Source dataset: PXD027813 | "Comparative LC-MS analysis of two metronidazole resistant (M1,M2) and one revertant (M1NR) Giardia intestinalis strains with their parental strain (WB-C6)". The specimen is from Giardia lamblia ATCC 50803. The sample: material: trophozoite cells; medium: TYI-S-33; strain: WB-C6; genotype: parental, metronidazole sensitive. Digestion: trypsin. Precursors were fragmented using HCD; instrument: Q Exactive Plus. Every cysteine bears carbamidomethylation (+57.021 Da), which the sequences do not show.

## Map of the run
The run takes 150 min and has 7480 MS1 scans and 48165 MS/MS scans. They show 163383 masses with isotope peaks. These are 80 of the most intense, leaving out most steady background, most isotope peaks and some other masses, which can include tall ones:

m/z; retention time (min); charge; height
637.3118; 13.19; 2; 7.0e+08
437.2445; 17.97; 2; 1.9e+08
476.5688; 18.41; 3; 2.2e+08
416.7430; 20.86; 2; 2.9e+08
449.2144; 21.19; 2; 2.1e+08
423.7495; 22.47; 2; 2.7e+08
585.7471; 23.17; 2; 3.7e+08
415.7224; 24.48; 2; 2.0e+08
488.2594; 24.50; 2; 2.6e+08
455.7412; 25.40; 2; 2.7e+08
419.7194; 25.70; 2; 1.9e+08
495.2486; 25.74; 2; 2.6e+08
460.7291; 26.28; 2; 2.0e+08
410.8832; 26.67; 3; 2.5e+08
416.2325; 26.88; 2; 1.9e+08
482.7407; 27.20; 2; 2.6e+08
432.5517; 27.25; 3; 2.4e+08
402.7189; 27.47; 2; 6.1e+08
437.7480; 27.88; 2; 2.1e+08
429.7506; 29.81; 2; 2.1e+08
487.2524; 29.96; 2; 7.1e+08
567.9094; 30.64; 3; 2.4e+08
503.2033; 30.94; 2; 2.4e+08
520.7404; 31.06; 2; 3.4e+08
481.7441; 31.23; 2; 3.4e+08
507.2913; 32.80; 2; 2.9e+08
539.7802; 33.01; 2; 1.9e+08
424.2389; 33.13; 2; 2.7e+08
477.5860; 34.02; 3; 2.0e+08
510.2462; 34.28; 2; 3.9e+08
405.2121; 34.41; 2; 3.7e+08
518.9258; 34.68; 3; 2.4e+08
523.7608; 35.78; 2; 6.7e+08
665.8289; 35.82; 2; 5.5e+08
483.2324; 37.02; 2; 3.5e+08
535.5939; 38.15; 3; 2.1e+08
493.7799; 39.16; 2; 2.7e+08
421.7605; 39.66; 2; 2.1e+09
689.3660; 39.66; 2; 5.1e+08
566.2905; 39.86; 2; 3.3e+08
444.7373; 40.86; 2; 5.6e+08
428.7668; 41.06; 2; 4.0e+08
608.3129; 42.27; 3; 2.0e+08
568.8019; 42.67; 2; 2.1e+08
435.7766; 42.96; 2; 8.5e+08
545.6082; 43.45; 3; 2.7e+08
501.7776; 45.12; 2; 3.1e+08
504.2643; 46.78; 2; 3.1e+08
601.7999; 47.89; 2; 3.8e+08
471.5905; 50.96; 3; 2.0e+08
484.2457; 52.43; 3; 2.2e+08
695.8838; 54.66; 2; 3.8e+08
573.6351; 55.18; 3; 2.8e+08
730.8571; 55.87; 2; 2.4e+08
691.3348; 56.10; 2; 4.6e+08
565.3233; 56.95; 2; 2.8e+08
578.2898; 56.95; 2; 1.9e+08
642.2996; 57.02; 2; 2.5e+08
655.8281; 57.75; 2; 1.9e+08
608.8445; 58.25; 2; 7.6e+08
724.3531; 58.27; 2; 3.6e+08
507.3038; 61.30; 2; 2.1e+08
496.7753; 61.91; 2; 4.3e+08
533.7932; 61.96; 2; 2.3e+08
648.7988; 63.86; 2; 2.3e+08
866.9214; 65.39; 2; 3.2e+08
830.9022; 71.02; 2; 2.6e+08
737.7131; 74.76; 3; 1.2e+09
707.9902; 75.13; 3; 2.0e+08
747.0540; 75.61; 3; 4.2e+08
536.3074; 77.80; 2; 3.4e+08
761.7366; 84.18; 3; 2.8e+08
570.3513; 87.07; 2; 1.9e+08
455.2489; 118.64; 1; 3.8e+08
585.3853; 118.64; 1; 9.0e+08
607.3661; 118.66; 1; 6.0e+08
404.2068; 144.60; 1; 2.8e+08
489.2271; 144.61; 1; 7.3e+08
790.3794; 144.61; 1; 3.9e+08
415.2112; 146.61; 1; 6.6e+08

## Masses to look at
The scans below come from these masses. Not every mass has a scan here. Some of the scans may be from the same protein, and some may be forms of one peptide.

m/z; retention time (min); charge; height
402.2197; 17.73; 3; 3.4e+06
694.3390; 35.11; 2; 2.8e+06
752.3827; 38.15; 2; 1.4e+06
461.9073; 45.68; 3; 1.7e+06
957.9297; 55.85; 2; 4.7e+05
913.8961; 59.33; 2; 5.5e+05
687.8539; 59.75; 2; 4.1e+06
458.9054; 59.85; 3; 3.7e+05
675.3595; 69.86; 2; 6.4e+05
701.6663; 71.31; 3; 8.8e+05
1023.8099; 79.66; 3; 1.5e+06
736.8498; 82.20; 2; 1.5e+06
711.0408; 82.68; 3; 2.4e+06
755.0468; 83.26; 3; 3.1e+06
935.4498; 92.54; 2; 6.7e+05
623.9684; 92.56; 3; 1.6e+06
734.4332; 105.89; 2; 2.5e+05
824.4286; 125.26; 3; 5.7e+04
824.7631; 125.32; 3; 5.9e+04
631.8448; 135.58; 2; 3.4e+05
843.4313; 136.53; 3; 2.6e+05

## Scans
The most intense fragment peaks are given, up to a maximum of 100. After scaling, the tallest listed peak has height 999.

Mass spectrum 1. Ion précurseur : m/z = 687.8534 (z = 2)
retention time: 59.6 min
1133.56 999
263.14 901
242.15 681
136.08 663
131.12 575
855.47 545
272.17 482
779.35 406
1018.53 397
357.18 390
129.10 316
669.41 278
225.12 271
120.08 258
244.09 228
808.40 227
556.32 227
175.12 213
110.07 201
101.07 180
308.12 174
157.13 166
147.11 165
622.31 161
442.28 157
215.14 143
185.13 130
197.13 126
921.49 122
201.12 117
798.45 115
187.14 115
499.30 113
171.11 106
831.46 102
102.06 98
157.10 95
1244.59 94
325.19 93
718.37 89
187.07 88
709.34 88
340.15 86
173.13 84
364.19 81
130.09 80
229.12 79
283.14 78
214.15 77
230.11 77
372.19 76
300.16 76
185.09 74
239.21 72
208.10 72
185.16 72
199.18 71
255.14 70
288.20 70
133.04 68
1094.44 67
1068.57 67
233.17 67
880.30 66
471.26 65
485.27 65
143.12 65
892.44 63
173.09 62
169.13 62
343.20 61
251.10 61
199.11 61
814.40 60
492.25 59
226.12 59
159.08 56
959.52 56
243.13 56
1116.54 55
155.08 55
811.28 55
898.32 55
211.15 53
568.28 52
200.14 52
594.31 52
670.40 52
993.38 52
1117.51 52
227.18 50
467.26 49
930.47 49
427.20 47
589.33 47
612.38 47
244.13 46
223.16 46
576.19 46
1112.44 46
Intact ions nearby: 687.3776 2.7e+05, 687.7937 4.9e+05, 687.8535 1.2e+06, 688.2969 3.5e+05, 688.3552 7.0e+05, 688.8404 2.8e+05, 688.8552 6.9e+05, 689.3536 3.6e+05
Best match: LQDYGEINGIPR, probability 99%
From: Hybrid cluster protein (GL50803_003042, A8BLL4)
Fragment ions: [(101.07, "immonium Q"), (102.06, "immonium E"), (136.08, "immonium Y"), (143.12, "int(GI-CO)"), (159.08, "int(GE-CO)"), (171.11, "int(GI)"), (175.12, "y1"), (187.07, "int(GE)"), (211.15, "int(IP)"), (214.15, "a2"), (225.12, "b2-NH3"), (242.15, "b2"), (244.09, "int(QD)"), (255.14, "y2-NH3"), (272.17, "y2"), (300.16, "int(GEI)"), (340.15, "b3-NH3"), (357.18, "b3"), (442.28, "y4"), (556.32, "y5"), (622.31, "y11-H2O++"), (669.41, "y6"), (798.45, "y7"), (855.47, "y8"), (1018.53, "y9"), (1133.56, "y10"), (1244.59, "y11-NH3")]

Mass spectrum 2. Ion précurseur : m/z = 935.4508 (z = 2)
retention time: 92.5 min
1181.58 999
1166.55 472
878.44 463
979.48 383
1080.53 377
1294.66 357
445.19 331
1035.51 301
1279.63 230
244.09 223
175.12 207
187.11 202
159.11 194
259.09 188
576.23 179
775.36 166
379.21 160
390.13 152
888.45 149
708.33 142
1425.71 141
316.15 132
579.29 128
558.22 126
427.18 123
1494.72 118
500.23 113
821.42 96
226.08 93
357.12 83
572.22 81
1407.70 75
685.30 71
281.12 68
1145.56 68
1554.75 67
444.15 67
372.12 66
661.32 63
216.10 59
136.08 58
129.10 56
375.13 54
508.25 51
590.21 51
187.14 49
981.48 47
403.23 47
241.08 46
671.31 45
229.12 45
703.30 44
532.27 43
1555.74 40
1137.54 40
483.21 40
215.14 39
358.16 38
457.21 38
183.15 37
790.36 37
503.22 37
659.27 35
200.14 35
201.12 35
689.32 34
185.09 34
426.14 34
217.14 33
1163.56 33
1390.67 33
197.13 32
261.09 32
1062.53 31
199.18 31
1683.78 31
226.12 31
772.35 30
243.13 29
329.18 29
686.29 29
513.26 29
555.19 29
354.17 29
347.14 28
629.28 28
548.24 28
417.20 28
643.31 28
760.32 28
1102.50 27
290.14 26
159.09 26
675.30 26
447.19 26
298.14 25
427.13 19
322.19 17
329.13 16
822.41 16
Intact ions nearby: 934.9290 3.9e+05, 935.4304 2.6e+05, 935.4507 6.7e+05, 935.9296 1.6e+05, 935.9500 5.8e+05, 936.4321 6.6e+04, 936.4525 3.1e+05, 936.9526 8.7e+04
Best match: SVEEMITTTGLEAEGFR, probability 99%
From: Hybrid cluster protein (GL50803_003042, A8BLL4)
Fragment ions: [(159.11, "a2"), (175.12, "y1"), (187.11, "b2"), (187.14, "int(IT-CO)"), (197.13, "int(IT-H2O)"), (201.12, "int(VE-CO)"), (215.14, "int(IT)"), (229.12, "int(VE)"), (241.08, "int(EE-H2O)"), (243.13, "int(LE)"), (259.09, "int(EE)"), (261.09, "int(EM)"), (298.14, "b3-H2O"), (316.15, "b3"), (322.19, "y2"), (358.16, "int(VEE)"), (372.12, "int(EEM-H2O)"), (379.21, "y3"), (390.13, "int(EEM)"), (417.20, "a4"), (427.18, "b4-H2O"), (445.19, "b4"), (503.22, "int(EEMI)"), (508.25, "y4"), (548.24, "a5"), (558.22, "b5-H2O"), (576.23, "b5"), (579.29, "y5"), (661.32, "a6"), (671.31, "b6-H2O"), (689.32, "b6"), (708.33, "y6"), (772.35, "b7-H2O"), (790.36, "b7"), (821.42, "y7"), (878.44, "y8"), (979.48, "y9"), (1080.53, "y10"), (1163.56, "y11-H2O"), (1181.58, "y11"), (1294.66, "y12"), (1407.70, "y13-H2O"), (1425.71, "y13"), (1554.75, "y14"), (1683.78, "y15")]
Likely interfering peptide: ENMSQIMFLNEELDR, charge 2, m/z 934.93; its peaks: b2 244.09, y2 290.14, b3 375.13, y3 403.23, y4 532.27, y6 775.36, y7 888.45, y8 1035.51, y9 1166.55, y10 1279.63, y12 1494.72

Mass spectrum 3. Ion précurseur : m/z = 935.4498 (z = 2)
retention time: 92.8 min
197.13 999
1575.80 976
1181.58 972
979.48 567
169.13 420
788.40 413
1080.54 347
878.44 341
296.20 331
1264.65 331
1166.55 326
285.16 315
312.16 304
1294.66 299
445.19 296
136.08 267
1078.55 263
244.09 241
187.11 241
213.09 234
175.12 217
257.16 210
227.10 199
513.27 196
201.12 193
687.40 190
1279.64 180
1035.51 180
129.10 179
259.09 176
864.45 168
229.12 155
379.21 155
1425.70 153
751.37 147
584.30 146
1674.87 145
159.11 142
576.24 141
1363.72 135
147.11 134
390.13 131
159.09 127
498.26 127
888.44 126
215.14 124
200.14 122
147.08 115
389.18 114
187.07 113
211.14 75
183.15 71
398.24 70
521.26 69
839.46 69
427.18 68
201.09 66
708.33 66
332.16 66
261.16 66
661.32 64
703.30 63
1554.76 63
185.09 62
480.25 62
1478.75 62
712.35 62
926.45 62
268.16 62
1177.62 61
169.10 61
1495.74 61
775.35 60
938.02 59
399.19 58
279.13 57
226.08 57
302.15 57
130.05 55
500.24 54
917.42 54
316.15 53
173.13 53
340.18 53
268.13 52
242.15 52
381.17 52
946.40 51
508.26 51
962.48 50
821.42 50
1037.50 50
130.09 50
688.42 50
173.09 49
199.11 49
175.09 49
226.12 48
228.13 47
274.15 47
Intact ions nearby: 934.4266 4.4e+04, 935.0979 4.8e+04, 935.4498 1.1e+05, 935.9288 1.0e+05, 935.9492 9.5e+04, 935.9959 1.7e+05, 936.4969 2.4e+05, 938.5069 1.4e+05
The same precursor as scan 2 and at about the same time. Recurring here: that scan's y7, y8, y9, y10, y11, y12, y13 and y14.
Best match: SVEEMITTTGLEAEGFR, probability 99%
From: Hybrid cluster protein (GL50803_003042, A8BLL4)
Fragment ions: [(159.11, "a2"), (169.10, "b2-H2O"), (175.12, "y1"), (187.11, "b2"), (316.15, "b3"), (379.21, "y3"), (390.13, "int(EEM)"), (427.18, "b4-H2O"), (445.19, "b4"), (508.26, "y4"), (576.24, "b5"), (708.33, "y6"), (821.42, "y7"), (878.44, "y8"), (926.45, "precursor-H2O++"), (979.48, "y9"), (1080.54, "y10"), (1181.58, "y11"), (1294.66, "y12"), (1425.70, "y13"), (1554.76, "y14")]
Likely interfering peptide: VPVPDVSVVDLTCTLEK, charge 2, m/z 935.99; its peaks: y1 147.11, b2 197.13, b3 296.20, y6 751.37, y7 864.45, y9 1078.55, y10 1177.62, y11 1264.65, y12 1363.72, y13 1478.75, y14 1575.80, y15 1674.87

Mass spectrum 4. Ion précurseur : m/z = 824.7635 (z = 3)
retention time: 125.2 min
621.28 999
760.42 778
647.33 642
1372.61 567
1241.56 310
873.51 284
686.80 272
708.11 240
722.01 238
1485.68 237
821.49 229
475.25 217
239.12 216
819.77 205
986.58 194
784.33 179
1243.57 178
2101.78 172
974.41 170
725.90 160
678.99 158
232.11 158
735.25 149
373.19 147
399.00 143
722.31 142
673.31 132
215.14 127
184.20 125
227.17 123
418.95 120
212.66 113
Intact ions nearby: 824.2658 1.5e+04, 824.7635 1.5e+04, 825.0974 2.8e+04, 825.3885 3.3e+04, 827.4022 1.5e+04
Best match: CVLITGHDMVDMLLLLTAAQEK via the M+1 peak, probability 90%
From: Hybrid cluster protein (GL50803_003042, A8BLL4)
Fragment ions: [(215.14, "int(IT)"), (227.17, "int(LI)"), (232.11, "a2"), (373.19, "b3"), (475.25, "y4"), (621.28, "b11++"), (647.33, "y6"), (686.80, "b12++"), (760.42, "y7"), (873.51, "y8"), (986.58, "y9"), (1241.56, "b11"), (1372.61, "b12"), (1485.68, "b13")]

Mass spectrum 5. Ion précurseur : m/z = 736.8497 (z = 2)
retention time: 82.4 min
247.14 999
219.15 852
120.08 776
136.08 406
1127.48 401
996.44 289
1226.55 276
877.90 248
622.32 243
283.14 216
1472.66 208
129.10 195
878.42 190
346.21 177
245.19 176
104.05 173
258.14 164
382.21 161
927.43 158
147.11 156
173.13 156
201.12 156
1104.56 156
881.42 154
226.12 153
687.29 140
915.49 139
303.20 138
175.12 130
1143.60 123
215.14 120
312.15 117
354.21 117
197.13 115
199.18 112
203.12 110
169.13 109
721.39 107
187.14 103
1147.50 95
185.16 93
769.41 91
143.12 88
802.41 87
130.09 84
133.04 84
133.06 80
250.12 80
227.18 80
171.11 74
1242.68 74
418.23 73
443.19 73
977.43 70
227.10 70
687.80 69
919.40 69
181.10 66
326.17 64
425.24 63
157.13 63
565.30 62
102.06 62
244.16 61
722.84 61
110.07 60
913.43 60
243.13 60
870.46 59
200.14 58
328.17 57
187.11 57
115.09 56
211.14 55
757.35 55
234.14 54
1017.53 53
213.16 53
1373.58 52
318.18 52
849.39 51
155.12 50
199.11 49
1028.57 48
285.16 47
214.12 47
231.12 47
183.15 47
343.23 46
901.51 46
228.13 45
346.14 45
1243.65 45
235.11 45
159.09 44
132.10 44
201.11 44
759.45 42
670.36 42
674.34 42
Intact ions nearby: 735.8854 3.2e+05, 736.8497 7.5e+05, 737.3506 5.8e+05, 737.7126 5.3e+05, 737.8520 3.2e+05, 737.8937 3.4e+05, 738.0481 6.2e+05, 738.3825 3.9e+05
Best match: VFVMDCVGFDGVK, probability 99%
From: Hybrid cluster protein (GL50803_003042, A8BLL4)
Fragment ions: [(104.05, "immonium M"), (120.08, "immonium F"), (129.10, "y1-H2O"), (130.09, "y1-NH3"), (133.04, "immonium C(cam)"), (147.11, "y1"), (219.15, "a2"), (247.14, "b2"), (303.20, "y3"), (346.14, "int(VMD)"), (346.21, "b3"), (418.23, "y4"), (565.30, "y5"), (622.32, "y6"), (721.39, "y7"), (881.42, "y8"), (996.44, "y9"), (1127.48, "y10"), (1226.55, "y11")]
Likely interfering peptide: MPVDILQQEIER, charge 2, m/z 735.88; its peaks: y1 175.12, b3 328.17, b4 443.19, y5 674.34, y7 915.49, y8 1028.57, y9 1143.60

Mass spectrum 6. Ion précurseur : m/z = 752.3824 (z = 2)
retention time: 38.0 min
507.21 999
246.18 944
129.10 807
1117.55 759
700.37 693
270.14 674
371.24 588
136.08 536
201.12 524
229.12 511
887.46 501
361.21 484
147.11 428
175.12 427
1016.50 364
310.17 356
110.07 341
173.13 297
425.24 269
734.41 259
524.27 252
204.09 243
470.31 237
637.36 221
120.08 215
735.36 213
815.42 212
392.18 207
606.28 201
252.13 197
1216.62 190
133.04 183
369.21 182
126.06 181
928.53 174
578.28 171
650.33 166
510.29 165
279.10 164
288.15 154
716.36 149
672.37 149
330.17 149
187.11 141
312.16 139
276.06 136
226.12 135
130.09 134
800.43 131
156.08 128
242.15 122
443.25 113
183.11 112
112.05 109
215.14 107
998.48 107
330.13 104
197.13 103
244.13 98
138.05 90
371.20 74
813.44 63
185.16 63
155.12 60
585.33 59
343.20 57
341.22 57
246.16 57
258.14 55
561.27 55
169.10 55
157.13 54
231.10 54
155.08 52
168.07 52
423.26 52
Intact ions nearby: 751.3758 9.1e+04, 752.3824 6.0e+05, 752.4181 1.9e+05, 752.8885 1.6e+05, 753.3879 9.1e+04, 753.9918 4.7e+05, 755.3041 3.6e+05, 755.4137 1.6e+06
Best match: VSTVTESQSDVPVR, probability 90%
From: Uncharacterized protein (GL50803_0017494, D3KH61)
Fragment ions: [(169.10, "b2-H2O"), (175.12, "y1"), (187.11, "b2"), (270.14, "b3-H2O"), (288.15, "b3"), (312.16, "int(DVP)"), (330.17, "int(VTE)"), (369.21, "b4-H2O"), (371.24, "y3"), (470.31, "y4"), (585.33, "y5"), (650.33, "y12-H2O++"), (672.37, "y6"), (800.43, "y7"), (887.46, "y8"), (1016.50, "y9"), (1117.55, "y10"), (1216.62, "y11")]

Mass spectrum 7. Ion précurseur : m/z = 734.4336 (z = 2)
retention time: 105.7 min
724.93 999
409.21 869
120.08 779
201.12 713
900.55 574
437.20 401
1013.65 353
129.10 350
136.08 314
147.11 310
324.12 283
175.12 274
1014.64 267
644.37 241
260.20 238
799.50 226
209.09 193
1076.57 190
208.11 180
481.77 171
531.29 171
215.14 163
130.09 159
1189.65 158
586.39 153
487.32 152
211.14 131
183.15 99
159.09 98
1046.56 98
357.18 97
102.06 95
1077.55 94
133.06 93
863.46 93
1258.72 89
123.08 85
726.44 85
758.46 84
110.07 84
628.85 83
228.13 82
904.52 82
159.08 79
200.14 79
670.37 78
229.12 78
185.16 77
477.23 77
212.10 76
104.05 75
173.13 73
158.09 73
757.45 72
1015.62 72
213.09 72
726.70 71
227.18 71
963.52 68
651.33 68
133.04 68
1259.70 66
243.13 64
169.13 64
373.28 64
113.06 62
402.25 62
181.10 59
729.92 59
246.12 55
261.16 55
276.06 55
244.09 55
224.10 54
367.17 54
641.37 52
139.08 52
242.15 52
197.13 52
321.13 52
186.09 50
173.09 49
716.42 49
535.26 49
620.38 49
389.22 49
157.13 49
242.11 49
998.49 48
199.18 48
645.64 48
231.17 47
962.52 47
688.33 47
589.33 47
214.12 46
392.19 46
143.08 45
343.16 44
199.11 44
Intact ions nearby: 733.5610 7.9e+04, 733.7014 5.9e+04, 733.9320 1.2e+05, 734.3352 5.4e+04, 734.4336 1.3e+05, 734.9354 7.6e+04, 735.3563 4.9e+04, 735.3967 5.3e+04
Best match: QPDILTNVVNLIK via the M+1 peak, probability 99%
From: Hybrid cluster protein (GL50803_003042, A8BLL4)
Fragment ions: [(129.10, "y1-H2O"), (130.09, "y1-NH3"), (147.11, "y1"), (208.11, "b2-H2O"), (209.09, "b2-NH3"), (260.20, "y2"), (324.12, "b3-NH3"), (373.28, "y3"), (437.20, "b4-NH3"), (487.32, "y4"), (586.39, "y5"), (651.33, "b6-NH3"), (724.93, "precursor-H2O++"), (799.50, "y7"), (863.46, "b8-H2O"), (900.55, "y8"), (1076.57, "b10-H2O"), (1077.55, "b10-NH3"), (1189.65, "b11-H2O")]

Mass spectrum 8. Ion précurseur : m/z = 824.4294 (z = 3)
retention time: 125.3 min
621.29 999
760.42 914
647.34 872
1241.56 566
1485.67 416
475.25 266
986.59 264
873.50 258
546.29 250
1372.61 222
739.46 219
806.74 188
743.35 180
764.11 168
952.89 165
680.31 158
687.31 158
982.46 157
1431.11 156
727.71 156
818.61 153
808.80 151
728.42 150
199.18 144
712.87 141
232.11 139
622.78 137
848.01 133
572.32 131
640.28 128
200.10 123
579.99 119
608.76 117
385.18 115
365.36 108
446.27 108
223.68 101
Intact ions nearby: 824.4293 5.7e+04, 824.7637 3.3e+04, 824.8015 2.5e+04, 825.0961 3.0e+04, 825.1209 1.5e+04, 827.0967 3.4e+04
Best match: CVLITGHDMVDMLLLLTAAQEK, probability 90%
From: Hybrid cluster protein (GL50803_003042, A8BLL4)
Fragment ions: [(200.10, "int(AQ)"), (232.11, "a2"), (475.25, "y4"), (546.29, "y5"), (621.29, "b11++"), (647.34, "y6"), (743.35, "b13++"), (760.42, "y7"), (873.50, "y8"), (986.59, "y9"), (1241.56, "b11"), (1372.61, "b12")]

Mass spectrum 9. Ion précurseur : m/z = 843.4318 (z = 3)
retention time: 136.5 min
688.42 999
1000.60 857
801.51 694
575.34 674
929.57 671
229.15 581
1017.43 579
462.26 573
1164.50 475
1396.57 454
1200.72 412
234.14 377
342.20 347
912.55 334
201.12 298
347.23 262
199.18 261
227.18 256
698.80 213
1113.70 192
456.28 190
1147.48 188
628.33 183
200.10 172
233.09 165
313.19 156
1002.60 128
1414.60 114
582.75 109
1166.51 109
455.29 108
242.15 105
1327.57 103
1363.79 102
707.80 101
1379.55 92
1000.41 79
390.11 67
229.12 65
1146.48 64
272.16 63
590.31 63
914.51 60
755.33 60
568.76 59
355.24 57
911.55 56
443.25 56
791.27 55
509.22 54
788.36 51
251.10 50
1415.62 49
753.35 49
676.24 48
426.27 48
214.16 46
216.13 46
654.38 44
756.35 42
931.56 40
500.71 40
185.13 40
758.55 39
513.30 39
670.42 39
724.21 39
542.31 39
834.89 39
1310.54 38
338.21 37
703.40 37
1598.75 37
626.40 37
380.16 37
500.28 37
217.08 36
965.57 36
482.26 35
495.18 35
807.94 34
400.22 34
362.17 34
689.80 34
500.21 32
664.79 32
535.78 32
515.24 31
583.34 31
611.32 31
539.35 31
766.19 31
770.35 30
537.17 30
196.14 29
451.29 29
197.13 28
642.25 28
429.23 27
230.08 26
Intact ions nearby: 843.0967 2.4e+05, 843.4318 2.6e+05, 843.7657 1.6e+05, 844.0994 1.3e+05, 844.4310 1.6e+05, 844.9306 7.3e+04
Best match: LLDTGQCNDFYSLAQILIDLSK via the M+1 peak, probability 99%
From: Hybrid cluster protein (GL50803_003042, A8BLL4)
Fragment ions: [(185.13, "int(LA)"), (199.18, "a2"), (200.10, "int(AQ)"), (201.12, "int(SL)"), (214.16, "int(QI-CO)"), (216.13, "y2-H2O"), (217.08, "int(DT)"), (227.18, "b2"), (229.12, "int(LD)"), (230.08, "int(ND)"), (233.09, "int(YS-H2O)"), (234.14, "y2"), (242.15, "int(QI)"), (251.10, "int(YS)"), (272.16, "int(SLA)"), (313.19, "int(LAQ)"), (342.20, "b3"), (347.23, "y3"), (355.24, "int(QIL)"), (390.11, "int(CND)"), (400.22, "int(SLAQ)"), (426.27, "int(LAQI)"), (443.25, "b4"), (455.29, "int(ILID)"), (456.28, "y8-H2O++"), (462.26, "y4"), (482.26, "b5-H2O"), (500.28, "b5"), (537.17, "int(CNDF)"), (575.34, "y5"), (628.33, "b6"), (670.42, "y6-H2O"), (688.42, "y6"), (770.35, "b7-H2O"), (788.36, "b7"), (801.51, "y7"), (911.55, "y8-H2O"), (912.55, "y8-NH3"), (929.57, "y8"), (1000.41, "b9-NH3"), (1000.60, "y9"), (1017.43, "b9"), (1113.70, "y10"), (1146.48, "b10-H2O"), (1147.48, "b10-NH3"), (1164.50, "b10"), (1200.72, "y11"), (1310.54, "b11-NH3"), (1327.57, "b11"), (1363.79, "y12"), (1396.57, "b12-H2O"), (1414.60, "b12")]

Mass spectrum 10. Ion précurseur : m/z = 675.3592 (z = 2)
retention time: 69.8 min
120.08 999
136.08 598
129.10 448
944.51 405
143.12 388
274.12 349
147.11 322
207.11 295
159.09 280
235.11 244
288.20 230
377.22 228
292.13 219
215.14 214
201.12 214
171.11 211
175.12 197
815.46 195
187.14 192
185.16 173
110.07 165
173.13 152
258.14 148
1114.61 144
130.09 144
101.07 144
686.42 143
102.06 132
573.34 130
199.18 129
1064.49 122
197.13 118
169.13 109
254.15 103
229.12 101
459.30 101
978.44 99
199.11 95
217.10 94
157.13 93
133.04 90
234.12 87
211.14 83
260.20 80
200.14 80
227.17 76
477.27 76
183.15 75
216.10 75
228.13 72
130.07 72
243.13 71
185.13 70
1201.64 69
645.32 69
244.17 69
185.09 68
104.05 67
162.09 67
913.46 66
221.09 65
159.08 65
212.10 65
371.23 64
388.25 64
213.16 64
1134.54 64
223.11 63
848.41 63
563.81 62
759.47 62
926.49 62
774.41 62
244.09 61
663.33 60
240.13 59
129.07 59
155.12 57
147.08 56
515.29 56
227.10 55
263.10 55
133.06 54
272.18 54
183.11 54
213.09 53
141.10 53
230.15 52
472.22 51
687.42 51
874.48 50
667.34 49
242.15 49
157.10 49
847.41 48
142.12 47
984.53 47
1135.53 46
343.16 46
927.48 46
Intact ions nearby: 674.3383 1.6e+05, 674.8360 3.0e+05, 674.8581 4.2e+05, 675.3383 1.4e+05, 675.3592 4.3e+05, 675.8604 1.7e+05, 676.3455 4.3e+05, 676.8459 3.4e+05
Best match: FSGIEELNAQIK via the M+1 peak, probability 99%
From: riboflavin kinase (GL50803_009698, A8BVC6)
Fragment ions: [(101.07, "immonium Q"), (102.06, "immonium E"), (120.08, "immonium F"), (129.10, "y1-H2O"), (130.09, "y1-NH3"), (147.11, "y1"), (207.11, "a2"), (217.10, "b2-H2O"), (235.11, "b2"), (240.13, "int(SGI-H2O)"), (258.14, "int(SGI)"), (260.20, "y2"), (274.12, "b3-H2O"), (292.13, "b3"), (371.23, "y3-NH3"), (388.25, "y3"), (459.30, "y4"), (573.34, "y5"), (686.42, "y6"), (815.46, "y7"), (926.49, "y8-H2O"), (927.48, "y8-NH3"), (944.51, "y8"), (1114.61, "y10"), (1201.64, "y11")]

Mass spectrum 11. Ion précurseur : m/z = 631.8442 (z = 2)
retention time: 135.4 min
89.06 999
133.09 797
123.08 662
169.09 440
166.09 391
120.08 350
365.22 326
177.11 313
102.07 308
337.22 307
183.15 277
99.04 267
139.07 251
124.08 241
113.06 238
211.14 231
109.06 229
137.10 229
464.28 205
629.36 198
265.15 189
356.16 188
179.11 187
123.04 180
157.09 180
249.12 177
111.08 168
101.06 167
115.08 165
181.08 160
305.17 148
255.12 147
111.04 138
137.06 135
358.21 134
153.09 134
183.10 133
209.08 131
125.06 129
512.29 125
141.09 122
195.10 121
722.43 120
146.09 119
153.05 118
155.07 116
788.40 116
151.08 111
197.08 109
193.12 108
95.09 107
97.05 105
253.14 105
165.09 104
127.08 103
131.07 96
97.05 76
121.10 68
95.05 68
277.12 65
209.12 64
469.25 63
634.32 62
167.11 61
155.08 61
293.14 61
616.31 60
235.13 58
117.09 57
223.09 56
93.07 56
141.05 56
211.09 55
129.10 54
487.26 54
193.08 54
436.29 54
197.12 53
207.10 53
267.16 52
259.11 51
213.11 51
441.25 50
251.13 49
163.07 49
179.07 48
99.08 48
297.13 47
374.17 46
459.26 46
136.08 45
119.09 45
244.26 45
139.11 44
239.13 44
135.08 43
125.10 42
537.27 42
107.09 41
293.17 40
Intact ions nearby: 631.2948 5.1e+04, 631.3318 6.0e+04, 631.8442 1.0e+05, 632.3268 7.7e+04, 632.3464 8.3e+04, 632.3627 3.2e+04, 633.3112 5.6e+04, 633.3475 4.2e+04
Best match: EFPLFPGPIVF, probability 90%
From: Hybrid cluster protein (GL50803_003042, A8BLL4)
Fragment ions: [(120.08, "immonium F"), (166.09, "y1"), (249.12, "a2"), (259.11, "b2-H2O"), (265.15, "y2"), (277.12, "b2"), (356.16, "b3-H2O"), (374.17, "b3"), (459.26, "a4"), (469.25, "b4-H2O"), (487.26, "b4"), (616.31, "b5-H2O"), (629.36, "y6"), (634.32, "b5"), (788.40, "b7")]

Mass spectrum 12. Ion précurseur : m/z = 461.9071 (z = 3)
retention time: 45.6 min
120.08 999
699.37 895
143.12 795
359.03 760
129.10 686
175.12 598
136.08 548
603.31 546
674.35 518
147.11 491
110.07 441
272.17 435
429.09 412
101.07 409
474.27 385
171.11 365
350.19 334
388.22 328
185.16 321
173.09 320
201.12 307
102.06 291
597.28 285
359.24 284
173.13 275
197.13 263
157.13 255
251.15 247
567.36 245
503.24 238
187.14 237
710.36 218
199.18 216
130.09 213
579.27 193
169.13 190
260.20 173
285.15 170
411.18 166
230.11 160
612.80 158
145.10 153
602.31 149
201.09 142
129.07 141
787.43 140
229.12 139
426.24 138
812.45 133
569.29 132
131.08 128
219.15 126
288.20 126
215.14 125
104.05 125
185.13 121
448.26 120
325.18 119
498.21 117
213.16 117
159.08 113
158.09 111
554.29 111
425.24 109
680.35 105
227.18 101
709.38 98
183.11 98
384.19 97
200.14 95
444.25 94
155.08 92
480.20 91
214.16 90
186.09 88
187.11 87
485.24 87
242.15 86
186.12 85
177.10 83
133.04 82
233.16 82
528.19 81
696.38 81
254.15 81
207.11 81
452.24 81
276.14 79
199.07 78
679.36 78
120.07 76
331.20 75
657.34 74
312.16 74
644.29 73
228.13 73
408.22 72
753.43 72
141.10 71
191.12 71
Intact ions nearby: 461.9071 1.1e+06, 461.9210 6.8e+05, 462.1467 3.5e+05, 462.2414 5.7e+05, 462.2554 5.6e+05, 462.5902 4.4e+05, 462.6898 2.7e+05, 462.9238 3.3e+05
Best match: LHCSVLAEDAIR, probability 99%
From: Iron-sulfur cluster assembly protein (GL50803_0015196, A0A644F9M5)
Fragment ions: [(102.06, "immonium E"), (110.07, "immonium H"), (133.04, "immonium C(cam)"), (158.09, "y1-NH3"), (175.12, "y1"), (251.15, "b2"), (288.20, "y2"), (359.24, "y3"), (411.18, "b3"), (474.27, "y4"), (480.20, "b4-H2O"), (498.21, "b4"), (569.29, "a5"), (579.27, "b5-H2O"), (597.28, "b5"), (603.31, "y5"), (674.35, "y6"), (710.36, "b6"), (787.43, "y7")]

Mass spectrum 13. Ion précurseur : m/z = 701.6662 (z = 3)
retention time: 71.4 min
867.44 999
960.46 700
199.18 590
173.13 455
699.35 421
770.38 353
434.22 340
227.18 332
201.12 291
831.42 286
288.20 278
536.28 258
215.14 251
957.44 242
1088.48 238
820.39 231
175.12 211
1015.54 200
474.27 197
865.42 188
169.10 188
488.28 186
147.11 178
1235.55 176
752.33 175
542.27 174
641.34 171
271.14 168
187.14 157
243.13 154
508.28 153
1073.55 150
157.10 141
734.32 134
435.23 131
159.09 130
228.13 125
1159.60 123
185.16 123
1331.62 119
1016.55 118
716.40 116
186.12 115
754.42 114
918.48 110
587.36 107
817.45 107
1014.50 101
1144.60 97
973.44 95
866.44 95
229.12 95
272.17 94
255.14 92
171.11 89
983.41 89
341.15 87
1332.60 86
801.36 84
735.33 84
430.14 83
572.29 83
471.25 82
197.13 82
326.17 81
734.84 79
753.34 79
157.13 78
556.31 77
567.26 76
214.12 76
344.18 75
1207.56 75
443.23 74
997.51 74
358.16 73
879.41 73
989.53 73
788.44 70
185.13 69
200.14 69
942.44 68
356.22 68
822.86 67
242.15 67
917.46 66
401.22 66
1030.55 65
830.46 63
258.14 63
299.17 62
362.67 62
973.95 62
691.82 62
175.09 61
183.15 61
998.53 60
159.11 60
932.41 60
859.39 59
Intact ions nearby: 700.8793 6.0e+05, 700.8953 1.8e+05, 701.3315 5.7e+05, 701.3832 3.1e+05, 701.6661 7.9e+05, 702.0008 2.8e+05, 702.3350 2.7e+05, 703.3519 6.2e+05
Best match: GVNVYTHGEMFPAYTYPR via the M+1 peak, probability 99%
From: Hybrid cluster protein (GL50803_003042, A8BLL4)
Fragment ions: [(157.10, "b2"), (175.12, "y1"), (255.14, "y2-NH3"), (271.14, "b3"), (272.17, "y2"), (434.22, "y7++"), (435.23, "y3"), (536.28, "y4"), (699.35, "y5"), (734.84, "y12++"), (735.33, "y12++ isotope"), (753.34, "y6-NH3"), (770.38, "y6"), (867.44, "y7"), (957.44, "b9"), (973.44, "y16++"), (1014.50, "y8"), (1088.48, "b10"), (1207.56, "a11"), (1235.55, "b11"), (1331.62, "y11"), (1332.60, "b12")]

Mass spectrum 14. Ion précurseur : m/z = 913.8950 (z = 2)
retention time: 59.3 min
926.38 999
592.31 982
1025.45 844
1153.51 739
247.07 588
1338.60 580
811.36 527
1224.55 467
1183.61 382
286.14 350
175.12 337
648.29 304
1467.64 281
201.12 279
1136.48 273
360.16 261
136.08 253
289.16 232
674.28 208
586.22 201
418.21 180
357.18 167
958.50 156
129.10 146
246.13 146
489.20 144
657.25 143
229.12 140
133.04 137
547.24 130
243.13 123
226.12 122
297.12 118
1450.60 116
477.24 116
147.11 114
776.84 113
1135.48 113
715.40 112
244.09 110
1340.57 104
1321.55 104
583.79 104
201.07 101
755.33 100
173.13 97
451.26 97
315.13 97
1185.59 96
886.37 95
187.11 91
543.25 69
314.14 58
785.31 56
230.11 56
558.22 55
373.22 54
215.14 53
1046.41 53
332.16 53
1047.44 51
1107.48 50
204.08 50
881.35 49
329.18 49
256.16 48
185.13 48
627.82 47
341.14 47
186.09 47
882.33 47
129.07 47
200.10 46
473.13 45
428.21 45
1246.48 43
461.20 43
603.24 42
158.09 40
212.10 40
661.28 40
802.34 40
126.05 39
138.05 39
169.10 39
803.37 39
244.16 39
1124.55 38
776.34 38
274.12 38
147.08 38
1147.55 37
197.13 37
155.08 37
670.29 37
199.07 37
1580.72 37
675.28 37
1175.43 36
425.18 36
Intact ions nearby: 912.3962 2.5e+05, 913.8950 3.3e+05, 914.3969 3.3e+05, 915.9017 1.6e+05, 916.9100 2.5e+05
Best match: MDIENAQVDYTEENR, probability 99%
From: riboflavin kinase (GL50803_009698, A8BVC6)
Fragment ions: [(136.08, "immonium Y"), (158.09, "y1-NH3"), (175.12, "y1"), (186.09, "int(NA)"), (200.10, "int(AQ)"), (201.12, "int(DI-CO)"), (215.14, "int(IE-CO)"), (229.12, "int(DI)"), (243.13, "int(IE)"), (244.09, "int(EN)"), (247.07, "b2"), (289.16, "y2"), (314.14, "int(NAQ)"), (332.16, "a3"), (357.18, "int(IEN)"), (360.16, "b3"), (418.21, "y3"), (428.21, "int(IENA)"), (461.20, "a4"), (489.20, "b4"), (547.24, "y4"), (586.22, "b5-NH3"), (603.24, "b5"), (648.29, "y5"), (657.25, "b6-NH3"), (661.28, "y11-NH3++"), (674.28, "b6"), (785.31, "b7-NH3"), (802.34, "b7"), (811.36, "y6"), (926.38, "y7"), (1025.45, "y8"), (1135.48, "y9-H2O"), (1136.48, "y9-NH3"), (1153.51, "y9"), (1224.55, "y10"), (1321.55, "y11-NH3"), (1338.60, "y11"), (1450.60, "y12-NH3"), (1467.64, "y12"), (1580.72, "y13")]

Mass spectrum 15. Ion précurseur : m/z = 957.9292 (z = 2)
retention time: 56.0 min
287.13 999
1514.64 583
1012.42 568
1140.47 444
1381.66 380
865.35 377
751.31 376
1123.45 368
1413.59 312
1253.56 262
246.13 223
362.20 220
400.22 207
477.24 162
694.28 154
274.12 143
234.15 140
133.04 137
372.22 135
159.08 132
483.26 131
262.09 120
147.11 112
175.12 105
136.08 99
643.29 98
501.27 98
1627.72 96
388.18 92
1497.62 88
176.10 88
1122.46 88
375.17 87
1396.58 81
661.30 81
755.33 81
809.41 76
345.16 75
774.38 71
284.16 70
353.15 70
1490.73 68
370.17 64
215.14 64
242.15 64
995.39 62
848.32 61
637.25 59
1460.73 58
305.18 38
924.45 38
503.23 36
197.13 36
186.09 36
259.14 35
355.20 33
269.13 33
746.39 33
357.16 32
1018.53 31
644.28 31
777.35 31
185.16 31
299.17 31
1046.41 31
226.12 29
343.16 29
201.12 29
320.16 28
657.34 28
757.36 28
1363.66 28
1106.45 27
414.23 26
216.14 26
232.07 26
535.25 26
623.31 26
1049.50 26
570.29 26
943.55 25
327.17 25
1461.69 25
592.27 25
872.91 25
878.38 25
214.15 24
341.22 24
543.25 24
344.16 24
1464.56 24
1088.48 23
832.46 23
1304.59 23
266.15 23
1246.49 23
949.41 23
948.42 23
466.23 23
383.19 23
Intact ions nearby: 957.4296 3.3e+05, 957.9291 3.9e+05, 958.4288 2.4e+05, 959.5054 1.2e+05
Best match: TGQITCIQFNGGCDGASK via the M+1 peak, probability 99%
From: Hybrid cluster protein (GL50803_003042, A8BLL4)
Fragment ions: [(133.04, "immonium C(cam)"), (147.11, "y1"), (159.08, "b2"), (186.09, "int(GQ)"), (197.13, "int(IT-H2O)"), (214.15, "int(QI-CO)"), (215.14, "int(IT)"), (216.14, "y2-H2O"), (234.15, "y2"), (242.15, "int(QI)"), (246.13, "int(CI-CO)"), (259.14, "a3"), (262.09, "int(TC)"), (269.13, "b3-H2O"), (274.12, "int(CI)"), (287.13, "b3"), (299.17, "int(GQI)"), (305.18, "y3"), (357.16, "int(ITC-H2O)"), (362.20, "y4"), (372.22, "a4"), (375.17, "int(ITC)"), (383.19, "b4-NH3"), (400.22, "b4"), (483.26, "b5-H2O"), (501.27, "b5"), (503.23, "int(QITC)"), (643.29, "b6-H2O"), (661.30, "b6"), (694.28, "y7"), (746.39, "a7"), (751.31, "y8"), (757.36, "b7-NH3"), (774.38, "b7"), (848.32, "y9-NH3"), (865.35, "y9"), (948.42, "precursor-H2O++"), (995.39, "y10-NH3"), (1012.42, "y10"), (1122.46, "y11-H2O"), (1123.45, "y11-NH3"), (1140.47, "y11"), (1253.56, "y12"), (1413.59, "y13"), (1497.62, "y14-NH3"), (1514.64, "y14"), (1627.72, "y15")]

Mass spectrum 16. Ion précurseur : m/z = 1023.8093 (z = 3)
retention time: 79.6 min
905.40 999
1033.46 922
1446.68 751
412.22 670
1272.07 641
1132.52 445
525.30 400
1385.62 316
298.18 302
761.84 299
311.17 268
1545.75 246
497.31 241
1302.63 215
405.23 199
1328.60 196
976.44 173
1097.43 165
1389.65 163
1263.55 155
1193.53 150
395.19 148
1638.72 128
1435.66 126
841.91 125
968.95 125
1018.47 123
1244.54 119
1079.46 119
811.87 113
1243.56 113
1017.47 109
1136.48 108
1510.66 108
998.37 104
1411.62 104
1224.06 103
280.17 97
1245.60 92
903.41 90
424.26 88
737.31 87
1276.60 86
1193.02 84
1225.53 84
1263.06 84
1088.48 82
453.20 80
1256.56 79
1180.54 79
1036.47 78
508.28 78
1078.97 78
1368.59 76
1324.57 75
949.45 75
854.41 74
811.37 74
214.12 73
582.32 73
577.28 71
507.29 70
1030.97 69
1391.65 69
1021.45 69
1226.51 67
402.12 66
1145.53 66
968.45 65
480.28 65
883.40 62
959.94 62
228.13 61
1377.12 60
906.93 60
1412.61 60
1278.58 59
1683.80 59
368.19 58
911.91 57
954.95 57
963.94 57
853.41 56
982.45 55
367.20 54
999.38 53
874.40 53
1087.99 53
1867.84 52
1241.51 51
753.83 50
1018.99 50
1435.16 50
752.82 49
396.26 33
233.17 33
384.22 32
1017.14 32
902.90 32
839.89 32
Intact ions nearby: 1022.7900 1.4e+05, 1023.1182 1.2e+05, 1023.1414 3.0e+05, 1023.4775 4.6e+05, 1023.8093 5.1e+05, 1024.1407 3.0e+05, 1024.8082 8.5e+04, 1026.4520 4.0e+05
Best match: TPVNIGTLDDDDEHVGSGLVGAPACGDVMR via the M+2 peak, probability 99%
From: Iron-sulfur cluster assembly protein (GL50803_0015196, A0A644F9M5)
Fragment ions: [(214.12, "int(VN)"), (228.13, "int(NI)"), (280.17, "b3-H2O"), (298.18, "b3"), (311.17, "int(PVN)"), (384.22, "a4"), (395.19, "b4-NH3"), (405.23, "y3"), (412.22, "b4"), (424.26, "int(PVNI)"), (453.20, "y8++"), (497.31, "a5"), (507.29, "b5-H2O"), (508.28, "b5-NH3"), (525.30, "b5"), (577.28, "y5"), (582.32, "b6"), (737.31, "y6"), (752.82, "b14-H2O++"), (761.84, "b14++"), (811.37, "b15++"), (811.87, "b15++ isotope"), (839.89, "b16++"), (841.91, "y17++"), (874.40, "b17-H2O++"), (883.40, "b17++"), (902.90, "b18-H2O++"), (903.41, "b18-H2O++ isotope"), (905.40, "y8"), (911.91, "b18++"), (954.95, "y19-H2O++"), (959.94, "b19-NH3++"), (963.94, "y19++"), (968.45, "b19++"), (968.95, "b19++ isotope"), (976.44, "y9"), (1017.14, "precursor-H2O+++"), (1017.47, "precursor-NH3+++"), (1021.45, "y20++"), (1033.46, "y10"), (1078.97, "y21++"), (1079.46, "y21++ isotope"), (1132.52, "y11"), (1136.48, "y22++"), (1193.02, "y23++"), (1193.53, "y23++ isotope"), (1245.60, "y12"), (1256.56, "b12"), (1263.06, "y25-H2O++"), (1263.55, "y25-NH3++"), (1272.07, "y25++"), (1302.63, "y13"), (1328.60, "y26++"), (1368.59, "b13-NH3"), (1377.12, "y27-NH3++"), (1389.65, "y14"), (1435.16, "y28++"), (1435.66, "y28++ isotope"), (1446.68, "y15"), (1545.75, "y16")]

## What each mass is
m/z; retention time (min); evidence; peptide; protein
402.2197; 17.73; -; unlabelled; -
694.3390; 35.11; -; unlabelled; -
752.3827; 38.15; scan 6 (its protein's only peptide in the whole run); VSTVTESQSDVPVR; Uncharacterized protein (D3KH61) (rests on one peptide)
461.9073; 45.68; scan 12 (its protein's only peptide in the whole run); LHCSVLAEDAIR; Iron-sulfur cluster assembly protein (A0A644F9M5) (rests on one peptide)
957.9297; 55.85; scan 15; TGQITCIQFNGGCDGASK via the M+1 peak; Hybrid cluster protein (A8BLL4)
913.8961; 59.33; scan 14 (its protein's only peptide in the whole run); MDIENAQVDYTEENR; riboflavin kinase (A8BVC6) (rests on one peptide)
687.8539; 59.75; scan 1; LQDYGEINGIPR; Hybrid cluster protein (A8BLL4)
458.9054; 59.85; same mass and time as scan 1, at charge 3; LQDYGEINGIPR; Hybrid cluster protein (A8BLL4)
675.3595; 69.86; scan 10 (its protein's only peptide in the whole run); FSGIEELNAQIK via the M+1 peak; riboflavin kinase (A8BVC6) (rests on one peptide)
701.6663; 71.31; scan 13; GVNVYTHGEMFPAYTYPR via the M+1 peak; Hybrid cluster protein (A8BLL4)
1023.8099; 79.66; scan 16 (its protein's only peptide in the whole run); TPVNIGTLDDDDEHVGSGLVGAPACGDVMR via the M+2 peak; Iron-sulfur cluster assembly protein (A0A644F9M5) (rests on one peptide)
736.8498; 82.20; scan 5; VFVMDCVGFDGVK; Hybrid cluster protein (A8BLL4)
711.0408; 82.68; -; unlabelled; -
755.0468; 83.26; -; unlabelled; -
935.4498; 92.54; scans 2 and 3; SVEEMITTTGLEAEGFR; Hybrid cluster protein (A8BLL4)
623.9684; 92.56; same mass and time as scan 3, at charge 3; SVEEMITTTGLEAEGFR; Hybrid cluster protein (A8BLL4)
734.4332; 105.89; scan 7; QPDILTNVVNLIK via the M+1 peak; Hybrid cluster protein (A8BLL4)
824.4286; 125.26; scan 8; CVLITGHDMVDMLLLLTAAQEK; Hybrid cluster protein (A8BLL4)
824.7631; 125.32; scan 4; CVLITGHDMVDMLLLLTAAQEK via the M+1 peak; Hybrid cluster protein (A8BLL4)
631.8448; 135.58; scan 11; EFPLFPGPIVF; Hybrid cluster protein (A8BLL4)
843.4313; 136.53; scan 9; LLDTGQCNDFYSLAQILIDLSK via the M+1 peak; Hybrid cluster protein (A8BLL4)

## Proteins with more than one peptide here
- Scans 1, 2, 3, 4, 5, 7, 8, 9, 11, 13 and 15: 9 peptides of Hybrid cluster protein (GL50803_003042, A8BLL4). These scans cover residues 249-288, 309-319, 335-347, 375-391, 407-437 and 468-501 of its 568 residues.
- Scans 10 and 14: 2 peptides of riboflavin kinase (GL50803_009698, A8BVC6). These scans cover residues 102-128 of its 138 residues.
- Scans 12 and 16: 2 peptides of Iron-sulfur cluster assembly protein (GL50803_0015196, A0A644F9M5). These scans cover residues 39-68 and 130-141 of its 161 residues.